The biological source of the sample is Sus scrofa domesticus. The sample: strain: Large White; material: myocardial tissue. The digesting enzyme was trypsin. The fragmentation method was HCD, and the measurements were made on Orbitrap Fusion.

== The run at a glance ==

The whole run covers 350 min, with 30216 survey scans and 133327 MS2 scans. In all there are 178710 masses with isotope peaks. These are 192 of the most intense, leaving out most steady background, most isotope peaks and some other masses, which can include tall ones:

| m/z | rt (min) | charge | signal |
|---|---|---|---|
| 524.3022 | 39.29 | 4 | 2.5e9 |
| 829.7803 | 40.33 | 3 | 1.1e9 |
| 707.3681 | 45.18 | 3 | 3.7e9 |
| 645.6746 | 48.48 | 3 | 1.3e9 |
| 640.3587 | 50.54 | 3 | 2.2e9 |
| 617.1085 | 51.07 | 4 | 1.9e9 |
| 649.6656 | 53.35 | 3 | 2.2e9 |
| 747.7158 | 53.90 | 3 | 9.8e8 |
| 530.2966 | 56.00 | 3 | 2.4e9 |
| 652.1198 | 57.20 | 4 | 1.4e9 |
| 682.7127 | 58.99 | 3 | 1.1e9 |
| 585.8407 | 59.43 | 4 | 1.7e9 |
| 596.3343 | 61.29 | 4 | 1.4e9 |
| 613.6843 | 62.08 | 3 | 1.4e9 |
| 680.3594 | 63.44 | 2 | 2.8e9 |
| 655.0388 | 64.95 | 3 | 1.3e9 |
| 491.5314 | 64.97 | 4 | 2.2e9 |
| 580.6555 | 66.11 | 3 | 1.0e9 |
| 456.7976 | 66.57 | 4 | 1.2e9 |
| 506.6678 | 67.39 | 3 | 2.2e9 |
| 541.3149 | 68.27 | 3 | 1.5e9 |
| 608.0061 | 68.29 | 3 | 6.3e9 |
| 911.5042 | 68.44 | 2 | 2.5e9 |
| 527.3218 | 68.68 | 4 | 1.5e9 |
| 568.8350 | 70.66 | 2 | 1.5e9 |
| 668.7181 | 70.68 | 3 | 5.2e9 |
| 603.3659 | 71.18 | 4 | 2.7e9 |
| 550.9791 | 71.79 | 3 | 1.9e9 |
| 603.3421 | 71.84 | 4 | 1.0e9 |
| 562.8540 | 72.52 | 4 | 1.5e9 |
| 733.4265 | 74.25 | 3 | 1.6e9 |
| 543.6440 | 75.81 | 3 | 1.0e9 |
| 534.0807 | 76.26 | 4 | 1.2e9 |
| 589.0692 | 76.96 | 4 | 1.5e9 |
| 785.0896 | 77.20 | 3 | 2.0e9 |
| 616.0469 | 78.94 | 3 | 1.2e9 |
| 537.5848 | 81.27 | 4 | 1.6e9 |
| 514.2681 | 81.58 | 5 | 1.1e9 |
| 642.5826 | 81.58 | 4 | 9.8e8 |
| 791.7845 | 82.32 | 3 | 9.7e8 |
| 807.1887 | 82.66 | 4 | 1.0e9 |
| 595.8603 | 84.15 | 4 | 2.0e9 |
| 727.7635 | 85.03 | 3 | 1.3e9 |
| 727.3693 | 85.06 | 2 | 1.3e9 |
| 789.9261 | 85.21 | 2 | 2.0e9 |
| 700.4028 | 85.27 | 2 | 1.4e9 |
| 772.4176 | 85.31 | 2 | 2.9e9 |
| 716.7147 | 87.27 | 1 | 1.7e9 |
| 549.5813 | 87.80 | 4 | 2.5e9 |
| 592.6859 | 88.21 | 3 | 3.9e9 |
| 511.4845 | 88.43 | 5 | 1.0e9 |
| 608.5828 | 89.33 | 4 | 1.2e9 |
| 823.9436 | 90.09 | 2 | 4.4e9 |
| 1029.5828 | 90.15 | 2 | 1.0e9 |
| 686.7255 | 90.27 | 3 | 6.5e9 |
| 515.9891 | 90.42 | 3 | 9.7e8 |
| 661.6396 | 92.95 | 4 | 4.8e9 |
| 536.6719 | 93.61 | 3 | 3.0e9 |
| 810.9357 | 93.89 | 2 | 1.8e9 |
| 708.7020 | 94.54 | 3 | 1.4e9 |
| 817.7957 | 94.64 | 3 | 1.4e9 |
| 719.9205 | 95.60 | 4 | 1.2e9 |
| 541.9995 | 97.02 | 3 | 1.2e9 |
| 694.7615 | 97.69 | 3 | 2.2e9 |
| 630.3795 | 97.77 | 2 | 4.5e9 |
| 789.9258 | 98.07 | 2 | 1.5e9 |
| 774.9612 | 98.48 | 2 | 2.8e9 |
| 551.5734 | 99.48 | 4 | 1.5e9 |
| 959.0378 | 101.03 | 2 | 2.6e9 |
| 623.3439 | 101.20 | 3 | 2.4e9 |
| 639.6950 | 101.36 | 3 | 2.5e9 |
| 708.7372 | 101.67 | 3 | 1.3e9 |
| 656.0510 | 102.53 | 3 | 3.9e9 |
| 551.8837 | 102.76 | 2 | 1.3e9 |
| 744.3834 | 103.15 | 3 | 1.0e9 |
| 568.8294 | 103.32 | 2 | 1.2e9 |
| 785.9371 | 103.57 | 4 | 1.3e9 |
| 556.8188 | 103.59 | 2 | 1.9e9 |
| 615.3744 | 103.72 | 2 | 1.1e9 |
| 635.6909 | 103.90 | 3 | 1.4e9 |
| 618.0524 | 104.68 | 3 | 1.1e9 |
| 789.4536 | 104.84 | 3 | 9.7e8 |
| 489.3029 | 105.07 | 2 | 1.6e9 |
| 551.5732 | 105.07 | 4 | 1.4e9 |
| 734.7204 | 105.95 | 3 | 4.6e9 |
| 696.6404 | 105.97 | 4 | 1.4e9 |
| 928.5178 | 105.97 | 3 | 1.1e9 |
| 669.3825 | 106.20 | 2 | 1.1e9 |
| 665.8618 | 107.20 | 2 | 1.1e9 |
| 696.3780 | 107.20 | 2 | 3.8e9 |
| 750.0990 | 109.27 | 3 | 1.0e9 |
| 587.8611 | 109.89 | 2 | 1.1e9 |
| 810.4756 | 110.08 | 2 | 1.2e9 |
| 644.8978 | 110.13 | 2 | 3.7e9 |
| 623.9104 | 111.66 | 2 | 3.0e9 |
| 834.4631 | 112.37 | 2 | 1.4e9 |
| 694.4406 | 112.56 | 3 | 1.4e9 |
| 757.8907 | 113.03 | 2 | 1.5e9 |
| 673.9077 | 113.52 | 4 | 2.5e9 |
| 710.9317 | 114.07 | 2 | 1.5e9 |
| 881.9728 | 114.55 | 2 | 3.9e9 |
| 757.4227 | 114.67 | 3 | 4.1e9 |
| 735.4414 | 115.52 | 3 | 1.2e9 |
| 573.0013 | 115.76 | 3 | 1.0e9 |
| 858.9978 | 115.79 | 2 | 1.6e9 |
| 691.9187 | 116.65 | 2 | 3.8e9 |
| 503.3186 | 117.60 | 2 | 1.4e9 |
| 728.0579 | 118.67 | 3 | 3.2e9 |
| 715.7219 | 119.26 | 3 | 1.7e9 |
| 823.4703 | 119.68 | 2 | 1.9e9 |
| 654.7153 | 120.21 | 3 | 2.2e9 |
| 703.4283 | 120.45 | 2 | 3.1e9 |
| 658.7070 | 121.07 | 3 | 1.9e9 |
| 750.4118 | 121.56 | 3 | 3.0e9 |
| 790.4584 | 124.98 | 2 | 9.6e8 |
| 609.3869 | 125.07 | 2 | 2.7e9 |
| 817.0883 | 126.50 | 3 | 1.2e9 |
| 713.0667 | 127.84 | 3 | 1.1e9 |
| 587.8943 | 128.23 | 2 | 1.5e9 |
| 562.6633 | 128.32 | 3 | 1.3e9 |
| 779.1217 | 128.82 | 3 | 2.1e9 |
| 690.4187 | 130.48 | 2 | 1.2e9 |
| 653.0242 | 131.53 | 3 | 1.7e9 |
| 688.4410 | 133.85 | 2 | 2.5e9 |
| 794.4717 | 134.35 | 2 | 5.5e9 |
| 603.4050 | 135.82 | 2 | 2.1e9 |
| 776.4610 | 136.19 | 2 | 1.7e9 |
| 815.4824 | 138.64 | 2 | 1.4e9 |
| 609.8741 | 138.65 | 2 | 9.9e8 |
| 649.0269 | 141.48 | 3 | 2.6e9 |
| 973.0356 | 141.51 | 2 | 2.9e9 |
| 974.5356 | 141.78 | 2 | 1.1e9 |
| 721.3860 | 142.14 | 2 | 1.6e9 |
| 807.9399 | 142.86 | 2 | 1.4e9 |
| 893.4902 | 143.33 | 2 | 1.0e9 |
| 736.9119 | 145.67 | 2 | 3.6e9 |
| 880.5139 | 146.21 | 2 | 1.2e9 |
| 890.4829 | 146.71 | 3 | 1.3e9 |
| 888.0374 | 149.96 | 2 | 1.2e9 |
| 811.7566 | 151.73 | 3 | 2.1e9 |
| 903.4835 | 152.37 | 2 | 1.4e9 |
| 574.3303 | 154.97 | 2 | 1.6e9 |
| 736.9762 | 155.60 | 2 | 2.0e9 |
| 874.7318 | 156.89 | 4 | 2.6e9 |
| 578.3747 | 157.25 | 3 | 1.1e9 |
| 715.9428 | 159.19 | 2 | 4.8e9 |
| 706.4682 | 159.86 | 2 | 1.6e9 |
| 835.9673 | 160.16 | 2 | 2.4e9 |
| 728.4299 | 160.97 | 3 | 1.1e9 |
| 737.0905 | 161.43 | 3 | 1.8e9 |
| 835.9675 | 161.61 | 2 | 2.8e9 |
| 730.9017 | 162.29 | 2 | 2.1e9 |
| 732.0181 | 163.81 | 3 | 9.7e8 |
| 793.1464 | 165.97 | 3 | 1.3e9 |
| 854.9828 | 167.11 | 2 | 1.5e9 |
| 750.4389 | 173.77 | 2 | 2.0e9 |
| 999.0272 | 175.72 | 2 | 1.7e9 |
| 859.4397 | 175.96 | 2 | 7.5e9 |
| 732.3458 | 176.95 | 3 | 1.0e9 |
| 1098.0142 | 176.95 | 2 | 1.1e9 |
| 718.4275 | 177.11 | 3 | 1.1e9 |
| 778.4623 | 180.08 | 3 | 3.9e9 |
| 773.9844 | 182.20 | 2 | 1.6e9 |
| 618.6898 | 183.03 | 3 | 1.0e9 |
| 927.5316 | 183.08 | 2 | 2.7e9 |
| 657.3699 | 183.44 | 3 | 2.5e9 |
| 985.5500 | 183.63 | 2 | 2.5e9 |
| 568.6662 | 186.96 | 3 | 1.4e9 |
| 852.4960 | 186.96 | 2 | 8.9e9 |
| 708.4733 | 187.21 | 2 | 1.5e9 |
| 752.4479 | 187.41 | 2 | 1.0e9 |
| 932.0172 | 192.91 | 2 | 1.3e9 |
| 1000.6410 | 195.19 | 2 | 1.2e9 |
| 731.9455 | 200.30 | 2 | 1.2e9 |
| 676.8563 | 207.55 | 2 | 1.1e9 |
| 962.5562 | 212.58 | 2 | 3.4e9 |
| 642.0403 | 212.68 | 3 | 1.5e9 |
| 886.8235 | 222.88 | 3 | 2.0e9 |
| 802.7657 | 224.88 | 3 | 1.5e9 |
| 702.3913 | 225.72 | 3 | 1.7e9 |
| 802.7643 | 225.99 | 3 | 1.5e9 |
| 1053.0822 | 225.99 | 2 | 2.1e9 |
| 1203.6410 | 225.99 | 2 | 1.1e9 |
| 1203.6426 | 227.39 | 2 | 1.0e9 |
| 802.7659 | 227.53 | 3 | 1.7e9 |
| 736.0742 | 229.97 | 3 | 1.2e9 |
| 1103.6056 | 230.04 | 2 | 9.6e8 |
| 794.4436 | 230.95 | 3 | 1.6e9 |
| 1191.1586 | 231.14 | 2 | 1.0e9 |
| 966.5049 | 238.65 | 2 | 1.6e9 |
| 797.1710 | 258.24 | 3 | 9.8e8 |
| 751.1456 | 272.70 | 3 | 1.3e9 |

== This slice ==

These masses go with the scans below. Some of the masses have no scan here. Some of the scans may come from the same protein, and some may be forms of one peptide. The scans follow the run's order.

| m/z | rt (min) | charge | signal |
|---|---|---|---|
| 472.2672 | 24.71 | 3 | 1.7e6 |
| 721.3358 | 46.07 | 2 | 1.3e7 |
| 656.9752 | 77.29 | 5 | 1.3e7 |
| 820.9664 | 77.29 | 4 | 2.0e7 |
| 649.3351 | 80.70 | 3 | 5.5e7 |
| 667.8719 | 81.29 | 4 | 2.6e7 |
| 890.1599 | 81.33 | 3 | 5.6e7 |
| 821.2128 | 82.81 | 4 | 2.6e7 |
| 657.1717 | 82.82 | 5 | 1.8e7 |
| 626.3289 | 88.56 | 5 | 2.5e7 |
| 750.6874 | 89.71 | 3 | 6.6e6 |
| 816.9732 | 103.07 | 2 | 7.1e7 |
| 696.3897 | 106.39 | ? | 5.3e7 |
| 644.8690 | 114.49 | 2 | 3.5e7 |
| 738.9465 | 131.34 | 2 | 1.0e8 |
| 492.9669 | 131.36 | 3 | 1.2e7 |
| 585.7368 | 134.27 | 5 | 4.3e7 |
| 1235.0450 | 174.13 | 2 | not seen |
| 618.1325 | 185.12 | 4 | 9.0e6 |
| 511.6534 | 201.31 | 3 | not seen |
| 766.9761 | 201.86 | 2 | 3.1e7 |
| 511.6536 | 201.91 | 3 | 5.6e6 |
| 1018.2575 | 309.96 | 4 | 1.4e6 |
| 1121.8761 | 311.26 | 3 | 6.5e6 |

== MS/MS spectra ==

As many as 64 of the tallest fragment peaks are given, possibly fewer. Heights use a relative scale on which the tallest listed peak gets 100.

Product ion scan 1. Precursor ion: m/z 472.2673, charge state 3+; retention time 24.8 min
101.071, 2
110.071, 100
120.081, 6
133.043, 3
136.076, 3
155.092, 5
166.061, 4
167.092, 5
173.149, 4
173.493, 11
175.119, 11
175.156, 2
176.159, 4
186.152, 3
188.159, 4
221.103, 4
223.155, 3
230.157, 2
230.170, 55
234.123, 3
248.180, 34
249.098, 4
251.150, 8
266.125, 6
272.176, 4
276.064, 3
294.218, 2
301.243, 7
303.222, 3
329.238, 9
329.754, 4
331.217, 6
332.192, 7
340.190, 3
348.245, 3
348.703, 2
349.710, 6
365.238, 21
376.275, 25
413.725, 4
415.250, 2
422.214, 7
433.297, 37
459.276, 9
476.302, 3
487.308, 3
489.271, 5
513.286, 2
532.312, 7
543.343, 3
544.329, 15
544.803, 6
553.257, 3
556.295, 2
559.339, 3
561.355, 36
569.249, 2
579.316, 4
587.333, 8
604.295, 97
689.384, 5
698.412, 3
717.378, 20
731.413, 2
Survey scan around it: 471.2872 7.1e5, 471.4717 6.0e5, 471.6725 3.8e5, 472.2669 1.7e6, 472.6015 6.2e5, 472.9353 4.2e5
Explained peaks: immonium H 110.071 | b(3) 604.295 | tag ion 230.170 | y(2) 433.297 | y(3) 561.355 | y(1) 376.275 | b(4) 717.378 | y(3)-17 544.329 | b(1) 329.238 | internal LH 251.150 | a(1) 301.243 | internal HQ 266.125 | y(4)^2 349.710 | a(4) 689.384 | b(2) 489.271 | internal LH-28 223.155 | y(3)-18 543.343 | y(4) 698.412 | immonium C(cam) 133.043 | internal C(cam)D 276.064 | immonium Q 101.071
Proposed peptide: (tmt)-VC(cam)DLHQGK(tmt) 99%

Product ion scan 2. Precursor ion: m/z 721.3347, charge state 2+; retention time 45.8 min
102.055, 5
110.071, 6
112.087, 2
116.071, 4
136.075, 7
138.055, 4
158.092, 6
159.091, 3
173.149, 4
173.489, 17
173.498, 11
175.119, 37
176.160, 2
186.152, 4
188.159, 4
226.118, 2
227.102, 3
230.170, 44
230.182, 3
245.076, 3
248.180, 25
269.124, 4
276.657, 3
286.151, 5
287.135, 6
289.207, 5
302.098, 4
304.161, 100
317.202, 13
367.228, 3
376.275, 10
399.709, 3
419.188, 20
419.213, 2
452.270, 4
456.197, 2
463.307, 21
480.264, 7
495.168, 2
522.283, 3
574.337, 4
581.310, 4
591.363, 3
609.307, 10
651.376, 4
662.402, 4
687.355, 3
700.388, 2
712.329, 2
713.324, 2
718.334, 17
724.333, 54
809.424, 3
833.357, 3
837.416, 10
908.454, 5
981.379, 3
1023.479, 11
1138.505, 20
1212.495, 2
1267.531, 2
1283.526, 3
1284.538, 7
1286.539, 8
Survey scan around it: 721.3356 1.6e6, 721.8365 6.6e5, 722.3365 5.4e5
Explained peaks: y(2) 304.161 | b(4) 724.333 | tag ion 230.170 | y(1) 175.119 | b(8) 1138.505 | y(3) 419.188 | y(6) 718.334 | b(1) 317.202 | b(7) 1023.479 | b(5) 837.416 | b(3) 609.307 | b(2) 480.264 | immonium Y 136.075 | y(2)-17 287.135 | y(1)-17 158.092 | a(1) 289.207 | b(6) 908.454 | immonium E 102.055 | y(2)-18 286.151 | a(2) 452.270 | a(3) 581.310 | internal ADD 302.098 | y(7) 833.357 | internal ED 245.076 | a(5) 809.424 | immonium R-17 112.087 | p-18^2 712.329
Proposed peptide: (tmt)-SYEDIADDER 99%

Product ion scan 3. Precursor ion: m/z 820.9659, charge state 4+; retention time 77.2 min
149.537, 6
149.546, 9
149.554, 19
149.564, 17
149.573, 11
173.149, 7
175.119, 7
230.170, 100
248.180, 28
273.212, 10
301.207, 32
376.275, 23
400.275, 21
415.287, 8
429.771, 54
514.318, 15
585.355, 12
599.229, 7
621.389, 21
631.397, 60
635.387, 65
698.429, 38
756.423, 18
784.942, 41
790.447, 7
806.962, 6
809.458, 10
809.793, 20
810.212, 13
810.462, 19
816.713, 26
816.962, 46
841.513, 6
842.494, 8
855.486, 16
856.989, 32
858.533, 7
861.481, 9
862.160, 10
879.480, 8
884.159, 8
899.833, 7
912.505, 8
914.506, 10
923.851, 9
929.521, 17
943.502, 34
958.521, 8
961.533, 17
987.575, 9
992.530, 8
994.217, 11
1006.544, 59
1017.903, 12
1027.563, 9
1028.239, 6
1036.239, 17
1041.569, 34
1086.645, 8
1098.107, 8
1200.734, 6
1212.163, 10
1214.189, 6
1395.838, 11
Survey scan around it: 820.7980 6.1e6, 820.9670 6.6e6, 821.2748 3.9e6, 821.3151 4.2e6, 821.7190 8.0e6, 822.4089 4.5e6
Explained peaks: tag ion 230.170 | b(9)^2 635.387 | y(4) 631.397 | y(17)^2 1006.544 | y(6)^2 429.771 | p-17^4 iso1 816.962 | b(12)^2 784.942 | y(11)^2 698.429 | b(15)^2 943.502 | b(17)^2 1041.569 | b(1) 301.207 | y(14)^2 856.989 | p-17^4 816.713 | y(1) 376.275 | b(2) 400.275 | y(19)^3 iso1 809.793 | b(6) 756.423 | b(7) 855.486 | b(3) 514.318 | b(4) 585.355 | y(11) 1395.838 | y(25)^3 994.217 | y(19)^3 809.458 | y(15)^2 914.506 | b(20)^2 1212.163 | a(1) 273.212 | y(7) 987.575 | y(21)^3 861.481 | internal GK(tmt) 415.287 | b(18)^2 1098.107 | b(22)^3 884.159 | b(8) 912.505 | y(8) 1086.645 | y(18)^3 790.447 | y(6) 858.533 | y(6)-17 841.513
Proposed peptide: (tmt)-AVNANGVGK(tmt)PSDTSEPVLVEARPGTK(tmt) 99%

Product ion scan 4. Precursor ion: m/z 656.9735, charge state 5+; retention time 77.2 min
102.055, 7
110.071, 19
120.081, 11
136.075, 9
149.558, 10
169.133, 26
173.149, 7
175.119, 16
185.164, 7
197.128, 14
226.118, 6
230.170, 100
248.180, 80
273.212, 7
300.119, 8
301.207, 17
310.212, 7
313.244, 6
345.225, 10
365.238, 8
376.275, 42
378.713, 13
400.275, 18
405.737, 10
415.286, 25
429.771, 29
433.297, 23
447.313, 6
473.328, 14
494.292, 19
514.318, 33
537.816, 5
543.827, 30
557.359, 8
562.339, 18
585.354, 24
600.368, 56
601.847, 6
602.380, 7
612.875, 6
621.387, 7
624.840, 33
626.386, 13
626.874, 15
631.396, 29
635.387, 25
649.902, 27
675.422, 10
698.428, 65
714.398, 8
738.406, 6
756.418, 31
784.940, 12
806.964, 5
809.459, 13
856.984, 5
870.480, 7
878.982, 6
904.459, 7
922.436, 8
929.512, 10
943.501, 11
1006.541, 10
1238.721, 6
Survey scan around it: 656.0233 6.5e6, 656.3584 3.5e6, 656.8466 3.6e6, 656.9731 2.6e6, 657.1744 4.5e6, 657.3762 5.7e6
The same neutral mass as scan 3, in a different charge state and at about the same time. Recurring here: scan 3's b(15)^2, y(1), y(4), y(6)^2, y(11)^2, y(14)^2, y(17)^2 and y(19)^3.
Explained peaks: tag ion 230.170 | y(11)^2 698.428 | y(9)^2 600.368 | y(1) 376.275 | b(3) 514.318 | b(6) 756.418 | y(8)^2 543.827 | y(6)^2 429.771 | y(4) 631.396 | y(10)^2 649.902 | internal PV-28 169.133 | b(9)^2 635.387 | internal GK(tmt) 415.286 | b(4) 585.354 | y(7)^2 494.292 | b(2) 400.275 | b(1) 301.207 | b(9)-17^2 626.874 | internal PV 197.128 | y(19)^3 809.459 | b(9)-18^2 626.386 | b(12)^2 784.940 | b(15)^2 943.501 | y(17)^2 1006.541 | a(4) 557.359 | internal PSD 300.119 | internal PVL 310.212 | a(1) 273.212 | immonium E 102.055 | b(6)-18 738.406 | b(14)^2 878.982 | y(14)^2 856.984
Proposed peptide: (tmt)-AVNANGVGK(tmt)PSDTSEPVLVEARPGTK(tmt) 99%

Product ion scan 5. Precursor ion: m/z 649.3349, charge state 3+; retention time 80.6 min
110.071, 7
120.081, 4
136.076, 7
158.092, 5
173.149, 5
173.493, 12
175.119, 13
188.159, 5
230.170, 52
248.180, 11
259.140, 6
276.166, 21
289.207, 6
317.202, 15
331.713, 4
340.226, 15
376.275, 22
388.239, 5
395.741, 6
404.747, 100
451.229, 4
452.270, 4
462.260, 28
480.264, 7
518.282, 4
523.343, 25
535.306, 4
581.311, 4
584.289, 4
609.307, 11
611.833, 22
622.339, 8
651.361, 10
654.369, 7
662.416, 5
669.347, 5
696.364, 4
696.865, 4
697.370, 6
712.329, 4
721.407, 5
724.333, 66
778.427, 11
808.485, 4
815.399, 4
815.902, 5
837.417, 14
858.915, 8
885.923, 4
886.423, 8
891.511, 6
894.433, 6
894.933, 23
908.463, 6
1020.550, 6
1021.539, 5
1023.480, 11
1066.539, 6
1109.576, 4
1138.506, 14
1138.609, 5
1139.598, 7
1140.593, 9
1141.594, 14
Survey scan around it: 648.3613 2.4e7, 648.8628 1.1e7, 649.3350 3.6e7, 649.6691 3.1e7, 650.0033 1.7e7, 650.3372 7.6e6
Relative to scan 2, this peptide measures about 504.33 Da heavier. The peaks in common include that scan's b(1), b(2), b(3), b(4), b(5), b(7) and b(8). Shifted by that mass: scan 2's y(2) to 808.485 (y(4) here).
Explained peaks: y(4)^2 404.747 | b(4) 724.333 | tag ion 230.170 | y(5)^2 462.260 | y(2) 523.343 | y(1) 376.275 | y(8)^2 611.833 | y(3)^2 340.226 | b(1) 317.202 | b(8) 1138.506 | b(5) 837.417 | b(7) 1023.480 | b(3) 609.307 | b(2) 480.264 | immonium Y 136.076 | a(1) 289.207 | y(4)-18^2 395.741 | y(3)-17 662.416 | y(11)^2 iso1 815.902 | y(9)^2 669.347 | y(4) 808.485 | b(10)^2 712.329 | y(11)^2 815.399 | immonium F 120.081 | a(3) 581.311 | y(3)-17^2 331.713 | y(7) 1109.576 | a(2) 452.270
Proposed peptide: (tmt)-SYEDIADDERFK(tmt) 99%
Another precursor seems to contribute: (tmt)-SAFSVGLETR (2+, m/z 648.36): y(1) 175.119 | y(2) 276.166 | b(2) 388.239 | b(3) 535.306 | b(4) 622.339 | b(5) 721.407 | b(6) 778.427 | b(7) 891.511 | b(8) 1020.550

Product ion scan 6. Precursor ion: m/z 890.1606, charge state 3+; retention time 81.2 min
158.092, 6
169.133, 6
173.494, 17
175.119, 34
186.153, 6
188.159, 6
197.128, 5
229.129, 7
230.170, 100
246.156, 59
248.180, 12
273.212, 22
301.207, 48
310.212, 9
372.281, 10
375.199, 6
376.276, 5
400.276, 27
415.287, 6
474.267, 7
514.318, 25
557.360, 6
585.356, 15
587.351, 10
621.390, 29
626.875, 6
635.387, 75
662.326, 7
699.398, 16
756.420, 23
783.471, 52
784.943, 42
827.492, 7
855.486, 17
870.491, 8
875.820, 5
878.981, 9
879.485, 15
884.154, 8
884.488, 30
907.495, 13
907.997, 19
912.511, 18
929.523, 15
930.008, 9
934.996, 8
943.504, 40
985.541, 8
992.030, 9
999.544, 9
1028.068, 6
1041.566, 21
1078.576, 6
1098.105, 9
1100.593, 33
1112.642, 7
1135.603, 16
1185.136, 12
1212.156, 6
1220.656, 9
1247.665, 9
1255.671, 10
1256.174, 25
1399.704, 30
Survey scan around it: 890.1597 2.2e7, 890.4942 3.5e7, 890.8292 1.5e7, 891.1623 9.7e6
Against scan 4, the neutral mass is about 612.37 Da lighter. The peaks in common include that scan's b(2), b(3), b(4), b(6), b(9)^2, b(12)^2, b(14)^2 and b(15)^2.
Explained peaks: tag ion 230.170 | b(9)^2 635.387 | y(2) 246.156 | y(7) 783.471 | b(1) 301.207 | b(12)^2 784.943 | b(15)^2 943.504 | y(1) 175.119 | y(10) 1100.593 | y(13) 1399.704 | p-17^3 884.488 | b(2) 400.276 | b(3) 514.318 | b(6) 756.420 | a(1) 273.212 | b(17)^2 1041.566 | y(15)^2 iso1 907.997 | b(8) 912.511 | b(7) 855.486 | b(5) 699.398 | b(14)^2 iso1 879.485 | b(4) 585.356 | y(15)^2 907.495 | a(2) 372.281 | y(5) 587.351 | b(18)^2 1098.105 | y(9) 999.544 | internal PVL 310.212 | b(14)^2 878.981 | b(16)^2 992.030 | y(17)^2 985.541 | b(15)-17^2 934.996 | p-18^3 884.154 | a(7) 827.492 | y(2)-17 229.129 | y(4) 474.267 | internal GK(tmt) 415.287 | b(9)-17^2 626.875 | y(3) 375.199 | y(1)-17 158.092 | internal PV-28 169.133 | a(4) 557.360 | b(20)^2 1212.156 | internal PV 197.128
Proposed peptide: (tmt)-AVNANGVGK(tmt)PSDTSEPVLVEAR 99%

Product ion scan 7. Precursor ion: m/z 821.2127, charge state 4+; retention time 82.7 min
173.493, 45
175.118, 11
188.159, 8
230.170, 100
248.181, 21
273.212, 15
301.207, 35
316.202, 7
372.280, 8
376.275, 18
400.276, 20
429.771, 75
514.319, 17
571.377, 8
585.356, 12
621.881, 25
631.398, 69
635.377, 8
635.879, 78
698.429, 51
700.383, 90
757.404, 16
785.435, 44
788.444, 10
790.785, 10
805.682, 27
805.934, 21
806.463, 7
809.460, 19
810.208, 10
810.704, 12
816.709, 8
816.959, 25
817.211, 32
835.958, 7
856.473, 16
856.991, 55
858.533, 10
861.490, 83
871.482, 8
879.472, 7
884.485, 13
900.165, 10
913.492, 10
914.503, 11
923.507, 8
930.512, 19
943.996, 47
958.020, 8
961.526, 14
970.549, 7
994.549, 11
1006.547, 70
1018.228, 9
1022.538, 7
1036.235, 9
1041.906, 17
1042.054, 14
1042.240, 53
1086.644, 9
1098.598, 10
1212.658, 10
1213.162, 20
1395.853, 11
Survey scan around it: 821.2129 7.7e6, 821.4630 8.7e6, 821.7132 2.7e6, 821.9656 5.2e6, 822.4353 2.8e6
Compared with scan 3, the neutral mass is about 0.99 Da heavier. Shared peaks include that scan's y(8), y(11), y(11)^2, y(14)^2, y(15)^2, y(17)^2, y(19)^3 and y(21)^3. Shifted by that mass, divided by the ion's charge: scan 3's b(6) to 757.404, b(7) to 856.473, b(8) to 913.492, b(9)^2 to 635.879, b(12)^2 to 785.435.
Explained peaks: tag ion 230.170 | b(5) 700.383 | y(21)^3 861.490 | b(9)^2 635.879 | y(6)^2 429.771 | y(17)^2 1006.547 | y(4) 631.398 | y(14)^2 856.991 | y(11)^2 698.429 | b(15)^2 943.996 | b(12)^2 785.435 | b(1) 301.207 | p-17^4 iso1 817.211 | p-17^4 816.959 | b(2) 400.276 | b(20)^2 iso1 1213.162 | y(19)^3 809.460 | y(1) 376.275 | b(3) 514.319 | b(7) 856.473 | b(6) 757.404 | a(1) 273.212 | y(24)^3 961.526 | b(17)^2 1042.054 | b(22)^3 884.485 | b(4) 585.356 | y(25)^3 994.549 | y(11) 1395.853 | y(15)^2 914.503 | b(8) 913.492 | b(18)^2 1098.598 | b(20)^2 1212.658 | y(6) 858.533 | y(8) 1086.644 | p-18^4 816.709 | y(16)^2 958.020 | internal GVGK(tmt) 571.377 | y(23)^3 923.507 | a(2) 372.280 | b(14)^2 879.472 | y(7)-17 970.549 | b(13)^2 835.958 | y(4)^2 316.202 | y(13)^2 806.463
Proposed peptide: (tmt)-AVNAN(deam)GVGK(tmt)PSDTSEPVLVEARPGTK(tmt) 99%

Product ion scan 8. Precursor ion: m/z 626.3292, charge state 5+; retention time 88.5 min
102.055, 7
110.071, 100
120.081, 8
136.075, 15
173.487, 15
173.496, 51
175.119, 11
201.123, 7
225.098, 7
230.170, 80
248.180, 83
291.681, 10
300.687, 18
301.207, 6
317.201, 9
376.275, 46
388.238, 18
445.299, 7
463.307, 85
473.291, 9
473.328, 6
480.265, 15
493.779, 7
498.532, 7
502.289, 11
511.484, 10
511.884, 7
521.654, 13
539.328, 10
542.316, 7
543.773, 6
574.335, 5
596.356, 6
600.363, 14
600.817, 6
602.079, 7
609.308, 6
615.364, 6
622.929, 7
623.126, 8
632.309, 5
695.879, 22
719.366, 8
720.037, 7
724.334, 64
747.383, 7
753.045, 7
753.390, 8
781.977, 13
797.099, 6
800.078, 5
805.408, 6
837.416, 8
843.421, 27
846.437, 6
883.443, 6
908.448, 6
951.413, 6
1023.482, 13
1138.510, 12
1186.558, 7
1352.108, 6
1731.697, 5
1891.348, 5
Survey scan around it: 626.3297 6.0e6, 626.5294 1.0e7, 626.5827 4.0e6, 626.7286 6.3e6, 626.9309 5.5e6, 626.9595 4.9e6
Compared with scan 5, the neutral mass is about 1181.63 Da heavier. Shared peaks include scan 5's b(1), b(2), b(3), b(4), b(5), b(7), b(8) and y(1).
Explained peaks: immonium H 110.071 | y(2) 463.307 | tag ion 230.170 | b(4) 724.334 | y(1) 376.275 | b(18)^3 843.421 | y(3)^2 300.687 | immonium Y 136.075 | b(2) 480.265 | y(3) 600.363 | b(7) 1023.482 | b(8) 1138.510 | y(3)-18^2 291.681 | b(1) 317.201 | b(14)^3 719.366 | p-17^5 iso1 623.126 | b(5) 837.416 | immonium F 120.081 | immonium E 102.055 | p-17^5 622.929 | internal HS 225.098 | internal TV 201.123 | b(15)^3 753.045 | y(2)-18 445.299 | b(6) 908.448 | y(9)^2 600.817 | b(3) 609.308
Proposed peptide: (tmt)-SYEDIADDERFK(tmt)VETVGDHSK(tmt) 99%

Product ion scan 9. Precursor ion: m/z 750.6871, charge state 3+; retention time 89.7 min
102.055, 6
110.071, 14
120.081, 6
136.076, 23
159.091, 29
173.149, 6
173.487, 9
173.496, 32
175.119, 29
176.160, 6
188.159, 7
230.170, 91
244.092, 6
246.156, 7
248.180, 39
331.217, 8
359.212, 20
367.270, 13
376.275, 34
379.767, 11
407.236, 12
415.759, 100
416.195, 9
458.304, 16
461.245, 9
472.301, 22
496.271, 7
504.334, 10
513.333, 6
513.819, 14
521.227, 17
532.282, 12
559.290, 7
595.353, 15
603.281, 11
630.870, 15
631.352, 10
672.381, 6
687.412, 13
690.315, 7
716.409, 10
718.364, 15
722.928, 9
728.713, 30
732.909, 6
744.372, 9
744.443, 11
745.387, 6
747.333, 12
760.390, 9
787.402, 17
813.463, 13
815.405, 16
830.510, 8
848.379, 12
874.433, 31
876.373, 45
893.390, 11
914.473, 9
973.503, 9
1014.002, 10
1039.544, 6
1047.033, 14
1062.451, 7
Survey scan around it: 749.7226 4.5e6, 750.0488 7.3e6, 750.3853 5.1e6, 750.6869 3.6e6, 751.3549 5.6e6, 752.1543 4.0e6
Explained peaks: tag ion 230.170 | b(6) 876.373 | y(8) 874.433 | immonium W 159.091 | y(1) 175.119 | b(1) 359.212 | a(6) 848.379 | y(5) 532.282 | b(5) 747.333 | b(3) 603.281 | y(6) 631.352 | y(7) 760.390 | y(4) 461.245 | y(9) 973.503 | a(1) 331.217 | b(7) 1062.451 | b(4) 690.315 | immonium E 102.055
Proposed peptide: (tmt)-EEDSGEWNTVNEVATANR 99%

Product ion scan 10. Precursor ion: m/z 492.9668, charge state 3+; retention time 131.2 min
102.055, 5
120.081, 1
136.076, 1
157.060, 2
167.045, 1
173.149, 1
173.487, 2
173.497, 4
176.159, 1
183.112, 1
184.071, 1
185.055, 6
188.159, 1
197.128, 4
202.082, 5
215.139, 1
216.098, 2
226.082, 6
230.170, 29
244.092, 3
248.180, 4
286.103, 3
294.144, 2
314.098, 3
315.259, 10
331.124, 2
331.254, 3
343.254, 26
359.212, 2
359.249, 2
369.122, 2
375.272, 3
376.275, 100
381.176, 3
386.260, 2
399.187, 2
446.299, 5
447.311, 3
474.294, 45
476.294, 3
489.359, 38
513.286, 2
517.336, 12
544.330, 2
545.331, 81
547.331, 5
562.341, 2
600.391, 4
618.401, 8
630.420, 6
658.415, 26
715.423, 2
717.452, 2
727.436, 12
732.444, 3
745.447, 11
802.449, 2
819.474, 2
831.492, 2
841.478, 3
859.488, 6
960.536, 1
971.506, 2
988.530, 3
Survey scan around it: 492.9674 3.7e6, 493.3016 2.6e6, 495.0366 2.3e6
Explained peaks: y(1) 376.275 | b(3) 545.331 | b(2) 474.294 | y(2) 489.359 | tag ion 230.170 | b(4) 658.415 | b(1) 343.254 | b(5)-18 727.436 | a(3) 517.336 | b(5) 745.447 | a(1) 315.259 | y(3) 618.401 | b(6) 859.488 | internal NE-18 226.082 | a(4) 630.420 | immonium E 102.055 | internal SN 202.082 | a(2) 446.299 | y(3)-18 600.391 | internal NE 244.092 | y(4) 732.444 | b(7) 988.530 | b(6)-18 841.478 | a(5) 717.452 | y(1)-17 359.249 | internal NE-28 216.098 | a(6) 831.492 | y(5) 819.474 | internal SNE 331.124 | y(4)-17 715.423 | b(7)-17 971.506 | y(5)-17 802.449 | a(7) 960.536 | internal SN-18 184.071
Proposed peptide: (tmt)-LMALSNEIK(tmt) 99%

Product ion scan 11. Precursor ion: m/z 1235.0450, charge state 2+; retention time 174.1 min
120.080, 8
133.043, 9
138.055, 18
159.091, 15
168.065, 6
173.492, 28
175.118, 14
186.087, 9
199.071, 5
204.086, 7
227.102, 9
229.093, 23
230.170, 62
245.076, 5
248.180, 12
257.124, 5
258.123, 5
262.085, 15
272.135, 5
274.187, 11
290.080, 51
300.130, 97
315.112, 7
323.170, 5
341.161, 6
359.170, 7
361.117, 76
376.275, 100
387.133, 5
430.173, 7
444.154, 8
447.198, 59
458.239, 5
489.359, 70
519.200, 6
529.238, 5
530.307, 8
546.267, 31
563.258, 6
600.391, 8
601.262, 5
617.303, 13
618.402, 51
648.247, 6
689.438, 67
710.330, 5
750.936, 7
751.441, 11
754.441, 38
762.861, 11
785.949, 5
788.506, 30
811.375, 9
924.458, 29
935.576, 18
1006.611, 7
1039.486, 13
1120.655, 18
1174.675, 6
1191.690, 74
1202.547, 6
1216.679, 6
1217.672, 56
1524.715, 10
Explained peaks: b(3) 361.117 | b(2) 290.080 | y(7) 924.458 | a(2) 262.085 | immonium W 159.091 | y(1) 175.118 | y(8) 1039.486 | y(13)^2 762.861 | y(2) 274.187 | y(13) 1524.715 | y(6) 811.375 | a(1) 133.043 | immonium F 120.080 | internal AWT 359.170 | b(5) 648.247 | y(4) 563.258 | y(9) 1202.547 | internal AWT-18 341.161 | y(5) 710.330 | internal PGPA 323.170 | internal PGPAYD 601.262
Proposed peptide: C(cam)EAWTAPEPGPAYDLTFC(cam)EVR 99%

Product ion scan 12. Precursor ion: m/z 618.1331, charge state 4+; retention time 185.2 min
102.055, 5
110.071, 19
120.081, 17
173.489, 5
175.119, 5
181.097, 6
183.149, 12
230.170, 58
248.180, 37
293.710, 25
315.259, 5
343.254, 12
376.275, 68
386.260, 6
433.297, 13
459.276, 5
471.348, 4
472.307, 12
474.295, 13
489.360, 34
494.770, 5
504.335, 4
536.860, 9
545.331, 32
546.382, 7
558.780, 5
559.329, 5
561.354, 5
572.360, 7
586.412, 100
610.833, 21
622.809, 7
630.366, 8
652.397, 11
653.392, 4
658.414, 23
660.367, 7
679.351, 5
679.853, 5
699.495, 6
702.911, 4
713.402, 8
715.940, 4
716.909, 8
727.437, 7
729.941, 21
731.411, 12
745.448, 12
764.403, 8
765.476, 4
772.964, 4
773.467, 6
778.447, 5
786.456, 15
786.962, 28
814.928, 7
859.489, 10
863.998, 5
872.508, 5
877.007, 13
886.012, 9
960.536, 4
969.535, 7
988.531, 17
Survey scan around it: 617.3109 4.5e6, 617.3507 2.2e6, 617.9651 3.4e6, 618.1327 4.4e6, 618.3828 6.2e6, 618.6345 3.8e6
Against scan 10, the neutral mass is about 992.62 Da heavier. Shared peaks include scan 10's b(2), b(3), b(4), b(5), b(6), b(7), y(1) and y(2).
Explained peaks: y(3) 586.412 | y(1) 376.275 | tag ion 230.170 | y(2) 489.360 | b(3) 545.331 | b(10)^2 786.962 | y(3)^2 293.710 | b(4) 658.414 | b(9)^2 729.941 | b(7) 988.531 | b(2) 474.295 | b(12)-18^2 877.007 | b(5) 745.448 | internal K(tmt)N 472.307 | b(1) 343.254 | b(6) 859.489 | b(12)^2 886.012 | b(5)-18 727.437 | y(4) 699.495 | b(10)-17^2 778.447 | a(1) 315.259 | immonium E 102.055 | y(2)-18 471.348 | a(7) 960.536
Proposed peptide: (tmt)-LMALSNEIK(tmt)NPTIPLK(tmt) 99%

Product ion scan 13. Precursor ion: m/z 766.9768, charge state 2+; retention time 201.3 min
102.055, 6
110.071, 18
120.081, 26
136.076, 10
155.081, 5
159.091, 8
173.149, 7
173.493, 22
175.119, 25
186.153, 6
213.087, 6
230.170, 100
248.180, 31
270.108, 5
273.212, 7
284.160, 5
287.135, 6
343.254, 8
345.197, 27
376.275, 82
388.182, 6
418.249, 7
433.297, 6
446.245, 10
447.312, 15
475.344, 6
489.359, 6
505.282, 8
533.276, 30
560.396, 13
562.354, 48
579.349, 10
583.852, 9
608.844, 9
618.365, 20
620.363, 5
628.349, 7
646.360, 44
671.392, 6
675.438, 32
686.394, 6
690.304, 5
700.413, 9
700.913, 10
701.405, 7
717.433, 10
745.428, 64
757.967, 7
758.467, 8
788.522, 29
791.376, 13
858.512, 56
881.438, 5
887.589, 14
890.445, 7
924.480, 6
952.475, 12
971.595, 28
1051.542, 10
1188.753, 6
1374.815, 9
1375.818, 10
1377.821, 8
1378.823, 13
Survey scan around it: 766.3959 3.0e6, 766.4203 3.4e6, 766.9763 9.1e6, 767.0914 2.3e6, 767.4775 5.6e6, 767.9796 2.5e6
Explained peaks: tag ion 230.170 | y(1) 376.275 | b(5) 745.428 | b(6) 858.512 | y(2) 562.354 | b(4) 646.360 | y(3) 675.438 | b(3) 533.276 | y(4) 788.522 | b(7) 971.595 | b(1) 345.197 | a(4) 618.365 | y(5) 887.589 | b(2) 446.245 | a(5) 717.433 | immonium W 159.091 | p-17^2 758.467 | a(3) 505.282 | b(4)-18 628.349 | a(2) 418.249 | p-18^2 757.967 | y(8) 1188.753
Proposed peptide: (tmt)-DTSLVLLWK(tmt) 99%
Another precursor seems to contribute: (tmt)-LYNTC(cam)AVFGPDGTLLAK(tmt) (3+, m/z 766.76): y(2) 447.312 | y(3) 560.396 | b(3) 620.363 | b(5) 881.438 | b(6) 952.475 | b(7) 1051.542

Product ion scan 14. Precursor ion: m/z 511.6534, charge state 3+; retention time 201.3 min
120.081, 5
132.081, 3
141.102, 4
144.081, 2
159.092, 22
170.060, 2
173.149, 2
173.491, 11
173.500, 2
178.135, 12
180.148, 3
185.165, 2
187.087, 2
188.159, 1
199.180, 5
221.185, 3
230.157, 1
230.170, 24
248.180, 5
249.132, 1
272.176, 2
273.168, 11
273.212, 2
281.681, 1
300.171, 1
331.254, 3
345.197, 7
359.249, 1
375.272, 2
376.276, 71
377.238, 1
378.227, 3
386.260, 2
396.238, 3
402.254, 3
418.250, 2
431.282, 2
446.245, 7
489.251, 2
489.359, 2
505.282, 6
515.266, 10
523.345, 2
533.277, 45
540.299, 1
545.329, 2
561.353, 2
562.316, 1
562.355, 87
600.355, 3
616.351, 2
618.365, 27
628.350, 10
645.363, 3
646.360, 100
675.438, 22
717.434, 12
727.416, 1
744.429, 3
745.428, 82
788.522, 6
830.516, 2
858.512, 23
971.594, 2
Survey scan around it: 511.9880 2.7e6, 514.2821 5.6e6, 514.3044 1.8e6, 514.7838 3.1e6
Same neutral mass as scan 13, in a different charge state and at about the same time. Shared peaks include that scan's b(4), b(5), b(6), b(7), y(1), y(2), y(3) and y(4).
Explained peaks: b(4) 646.360 | y(2) 562.355 | b(5) 745.428 | y(1) 376.276 | b(3) 533.277 | a(4) 618.365 | tag ion 230.170 | b(6) 858.512 | immonium W 159.092 | y(3) 675.438 | a(5) 717.434 | y(2)-17^2 273.168 | b(3)-18 515.266 | b(4)-18 628.350 | b(2) 446.245 | b(1) 345.197 | a(3) 505.282 | y(4) 788.522 | y(2)-17 545.329 | internal LW-28 272.176 | a(2) 418.250 | a(6) 830.516 | b(7) 971.594 | y(2)^2 281.681 | internal LW 300.171 | b(5)-18 727.416 | y(1)-17 359.249
Proposed peptide: (tmt)-DTSLVLLWK(tmt) 99%

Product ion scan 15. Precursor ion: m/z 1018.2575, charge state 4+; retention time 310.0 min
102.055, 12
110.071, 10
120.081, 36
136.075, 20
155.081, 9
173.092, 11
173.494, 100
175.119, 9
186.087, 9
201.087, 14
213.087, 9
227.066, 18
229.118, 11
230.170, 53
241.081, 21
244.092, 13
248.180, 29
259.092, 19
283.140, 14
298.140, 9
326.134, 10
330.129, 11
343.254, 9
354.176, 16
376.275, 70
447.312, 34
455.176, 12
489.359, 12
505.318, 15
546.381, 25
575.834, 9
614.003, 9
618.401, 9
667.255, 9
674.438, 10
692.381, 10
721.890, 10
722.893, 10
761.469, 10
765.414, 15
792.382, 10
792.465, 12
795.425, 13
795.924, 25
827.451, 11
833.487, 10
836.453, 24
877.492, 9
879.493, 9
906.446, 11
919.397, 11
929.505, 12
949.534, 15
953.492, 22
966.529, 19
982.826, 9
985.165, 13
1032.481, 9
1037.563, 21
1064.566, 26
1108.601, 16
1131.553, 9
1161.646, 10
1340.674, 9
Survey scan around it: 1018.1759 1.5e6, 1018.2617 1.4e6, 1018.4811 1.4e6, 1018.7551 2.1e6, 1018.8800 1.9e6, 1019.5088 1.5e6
Explained peaks: tag ion 230.170 | immonium F 120.081 | b(11)^2 836.453 | immonium Y 136.075 | immonium E 102.055 | b(13)^2 929.505 | b(11)-18^2 827.451 | y(7) 919.397 | immonium H 110.071 | y(9) 1131.553 | b(6)^2 575.834 | y(8) 1032.481 | y(1) 175.119
Proposed peptide: (tmt)-HPDK(tmt)VDLGTYSVSVSDTDGVSSSFVLDEEELER 60%

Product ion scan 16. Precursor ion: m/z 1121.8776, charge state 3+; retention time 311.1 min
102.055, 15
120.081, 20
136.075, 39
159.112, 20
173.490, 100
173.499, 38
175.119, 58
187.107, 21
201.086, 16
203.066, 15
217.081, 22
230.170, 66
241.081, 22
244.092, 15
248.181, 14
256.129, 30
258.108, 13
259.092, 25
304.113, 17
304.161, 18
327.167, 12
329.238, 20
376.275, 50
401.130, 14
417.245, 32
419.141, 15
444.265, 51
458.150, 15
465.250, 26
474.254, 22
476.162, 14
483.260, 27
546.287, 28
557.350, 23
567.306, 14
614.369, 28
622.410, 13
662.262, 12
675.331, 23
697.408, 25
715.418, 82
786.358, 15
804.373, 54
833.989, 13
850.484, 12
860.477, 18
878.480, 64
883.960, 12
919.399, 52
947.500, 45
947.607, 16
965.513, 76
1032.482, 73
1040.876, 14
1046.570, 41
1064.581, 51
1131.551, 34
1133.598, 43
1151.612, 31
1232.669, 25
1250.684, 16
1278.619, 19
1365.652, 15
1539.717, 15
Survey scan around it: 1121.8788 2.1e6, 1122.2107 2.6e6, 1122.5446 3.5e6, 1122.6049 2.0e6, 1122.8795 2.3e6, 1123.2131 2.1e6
Explained peaks: b(5) 715.418 | b(7) 965.513 | y(8) 1032.482 | tag ion 230.170 | b(6) 878.480 | y(1) 175.119 | y(6) 804.373 | y(7) 919.399 | b(2) 444.265 | b(8) 1064.581 | b(7)-18 947.500 | b(9)-18 1133.598 | b(8)-18 1046.570 | immonium Y 136.075 | y(9) 1131.551 | y(3) 417.245 | b(9) 1151.612 | b(4) 614.369 | y(4) 546.287 | b(10)-18 1232.669 | internal EE 259.092 | b(5)-18 697.408 | b(3) 557.350 | y(5) 675.331 | internal EE-18 241.081 | internal DT 217.081 | internal SV 187.107 | internal SV-28 159.112 | immonium F 120.081 | b(1) 329.238 | y(10) 1278.619 | y(2) 304.161 | b(6)-18 860.477 | internal SDT 304.113 | b(10) 1250.684 | y(13) 1539.717 | immonium E 102.055 | internal SD 203.066 | internal SDTD 419.141 | y(11) 1365.652 | y(6)-18 786.358 | a(6) 850.484
Proposed peptide: (tmt)-VDLGTYSVSVSDTDGVSSSFVLDEEELER 99%

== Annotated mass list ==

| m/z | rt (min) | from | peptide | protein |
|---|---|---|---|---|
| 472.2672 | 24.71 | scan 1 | (tmt)-VC(cam)DLHQGK(tmt) | MYOM2 |
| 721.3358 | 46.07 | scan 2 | (tmt)-SYEDIADDER | MYOM2 |
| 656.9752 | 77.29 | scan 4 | (tmt)-AVNANGVGK(tmt)PSDTSEPVLVEARPGTK(tmt) | MYOM2 |
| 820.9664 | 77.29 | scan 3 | (tmt)-AVNANGVGK(tmt)PSDTSEPVLVEARPGTK(tmt) | MYOM2 |
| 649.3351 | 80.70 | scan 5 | (tmt)-SYEDIADDERFK(tmt) | MYOM2 |
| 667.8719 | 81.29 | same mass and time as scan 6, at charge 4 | (tmt)-AVNANGVGK(tmt)PSDTSEPVLVEAR | MYOM2 |
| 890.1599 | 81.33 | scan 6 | (tmt)-AVNANGVGK(tmt)PSDTSEPVLVEAR | MYOM2 |
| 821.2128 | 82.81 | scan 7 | (tmt)-AVNAN(deam)GVGK(tmt)PSDTSEPVLVEARPGTK(tmt) | MYOM2 |
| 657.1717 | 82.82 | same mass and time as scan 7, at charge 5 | (tmt)-AVNAN(deam)GVGK(tmt)PSDTSEPVLVEARPGTK(tmt) | MYOM2 |
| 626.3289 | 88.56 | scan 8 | (tmt)-SYEDIADDERFK(tmt)VETVGDHSK(tmt) | MYOM2 |
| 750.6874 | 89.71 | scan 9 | (tmt)-EEDSGEWNTVNEVATANR | MYOM2 |
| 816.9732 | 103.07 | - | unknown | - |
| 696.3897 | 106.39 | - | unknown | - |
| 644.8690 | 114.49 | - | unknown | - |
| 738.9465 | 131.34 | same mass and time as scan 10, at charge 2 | (tmt)-LMALSNEIK(tmt) | MYOM2 |
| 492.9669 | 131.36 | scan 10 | (tmt)-LMALSNEIK(tmt) | MYOM2 |
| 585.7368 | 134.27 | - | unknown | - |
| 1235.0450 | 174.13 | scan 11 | C(cam)EAWTAPEPGPAYDLTFC(cam)EVR | MYOM2 |
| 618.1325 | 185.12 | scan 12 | (tmt)-LMALSNEIK(tmt)NPTIPLK(tmt) | MYOM2 |
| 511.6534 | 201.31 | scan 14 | (tmt)-DTSLVLLWK(tmt) | MYOM2 |
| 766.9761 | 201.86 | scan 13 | (tmt)-DTSLVLLWK(tmt) | MYOM2 |
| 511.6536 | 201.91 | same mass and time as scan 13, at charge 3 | (tmt)-DTSLVLLWK(tmt) | MYOM2 |
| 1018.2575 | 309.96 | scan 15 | (tmt)-HPDK(tmt)VDLGTYSVSVSDTDGVSSSFVLDEEELER (uncertain) | MYOM2, if the peptide is right |
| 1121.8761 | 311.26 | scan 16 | (tmt)-VDLGTYSVSVSDTDGVSSSFVLDEEELER | MYOM2 |

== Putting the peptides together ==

- Scans 1, 2, 3, 4, 5, 6, 7, 8, 9, 10, 11, 12, 13, 14 and 16: 12 peptides of Myomesin 2 (MYOM2, A0A8D1E6J6). These scans cover residues 827-856, 875-892, 896-903, 911-936, 968-988 and 997-1041 of its 1484 residues. Scan 15 may belong here too.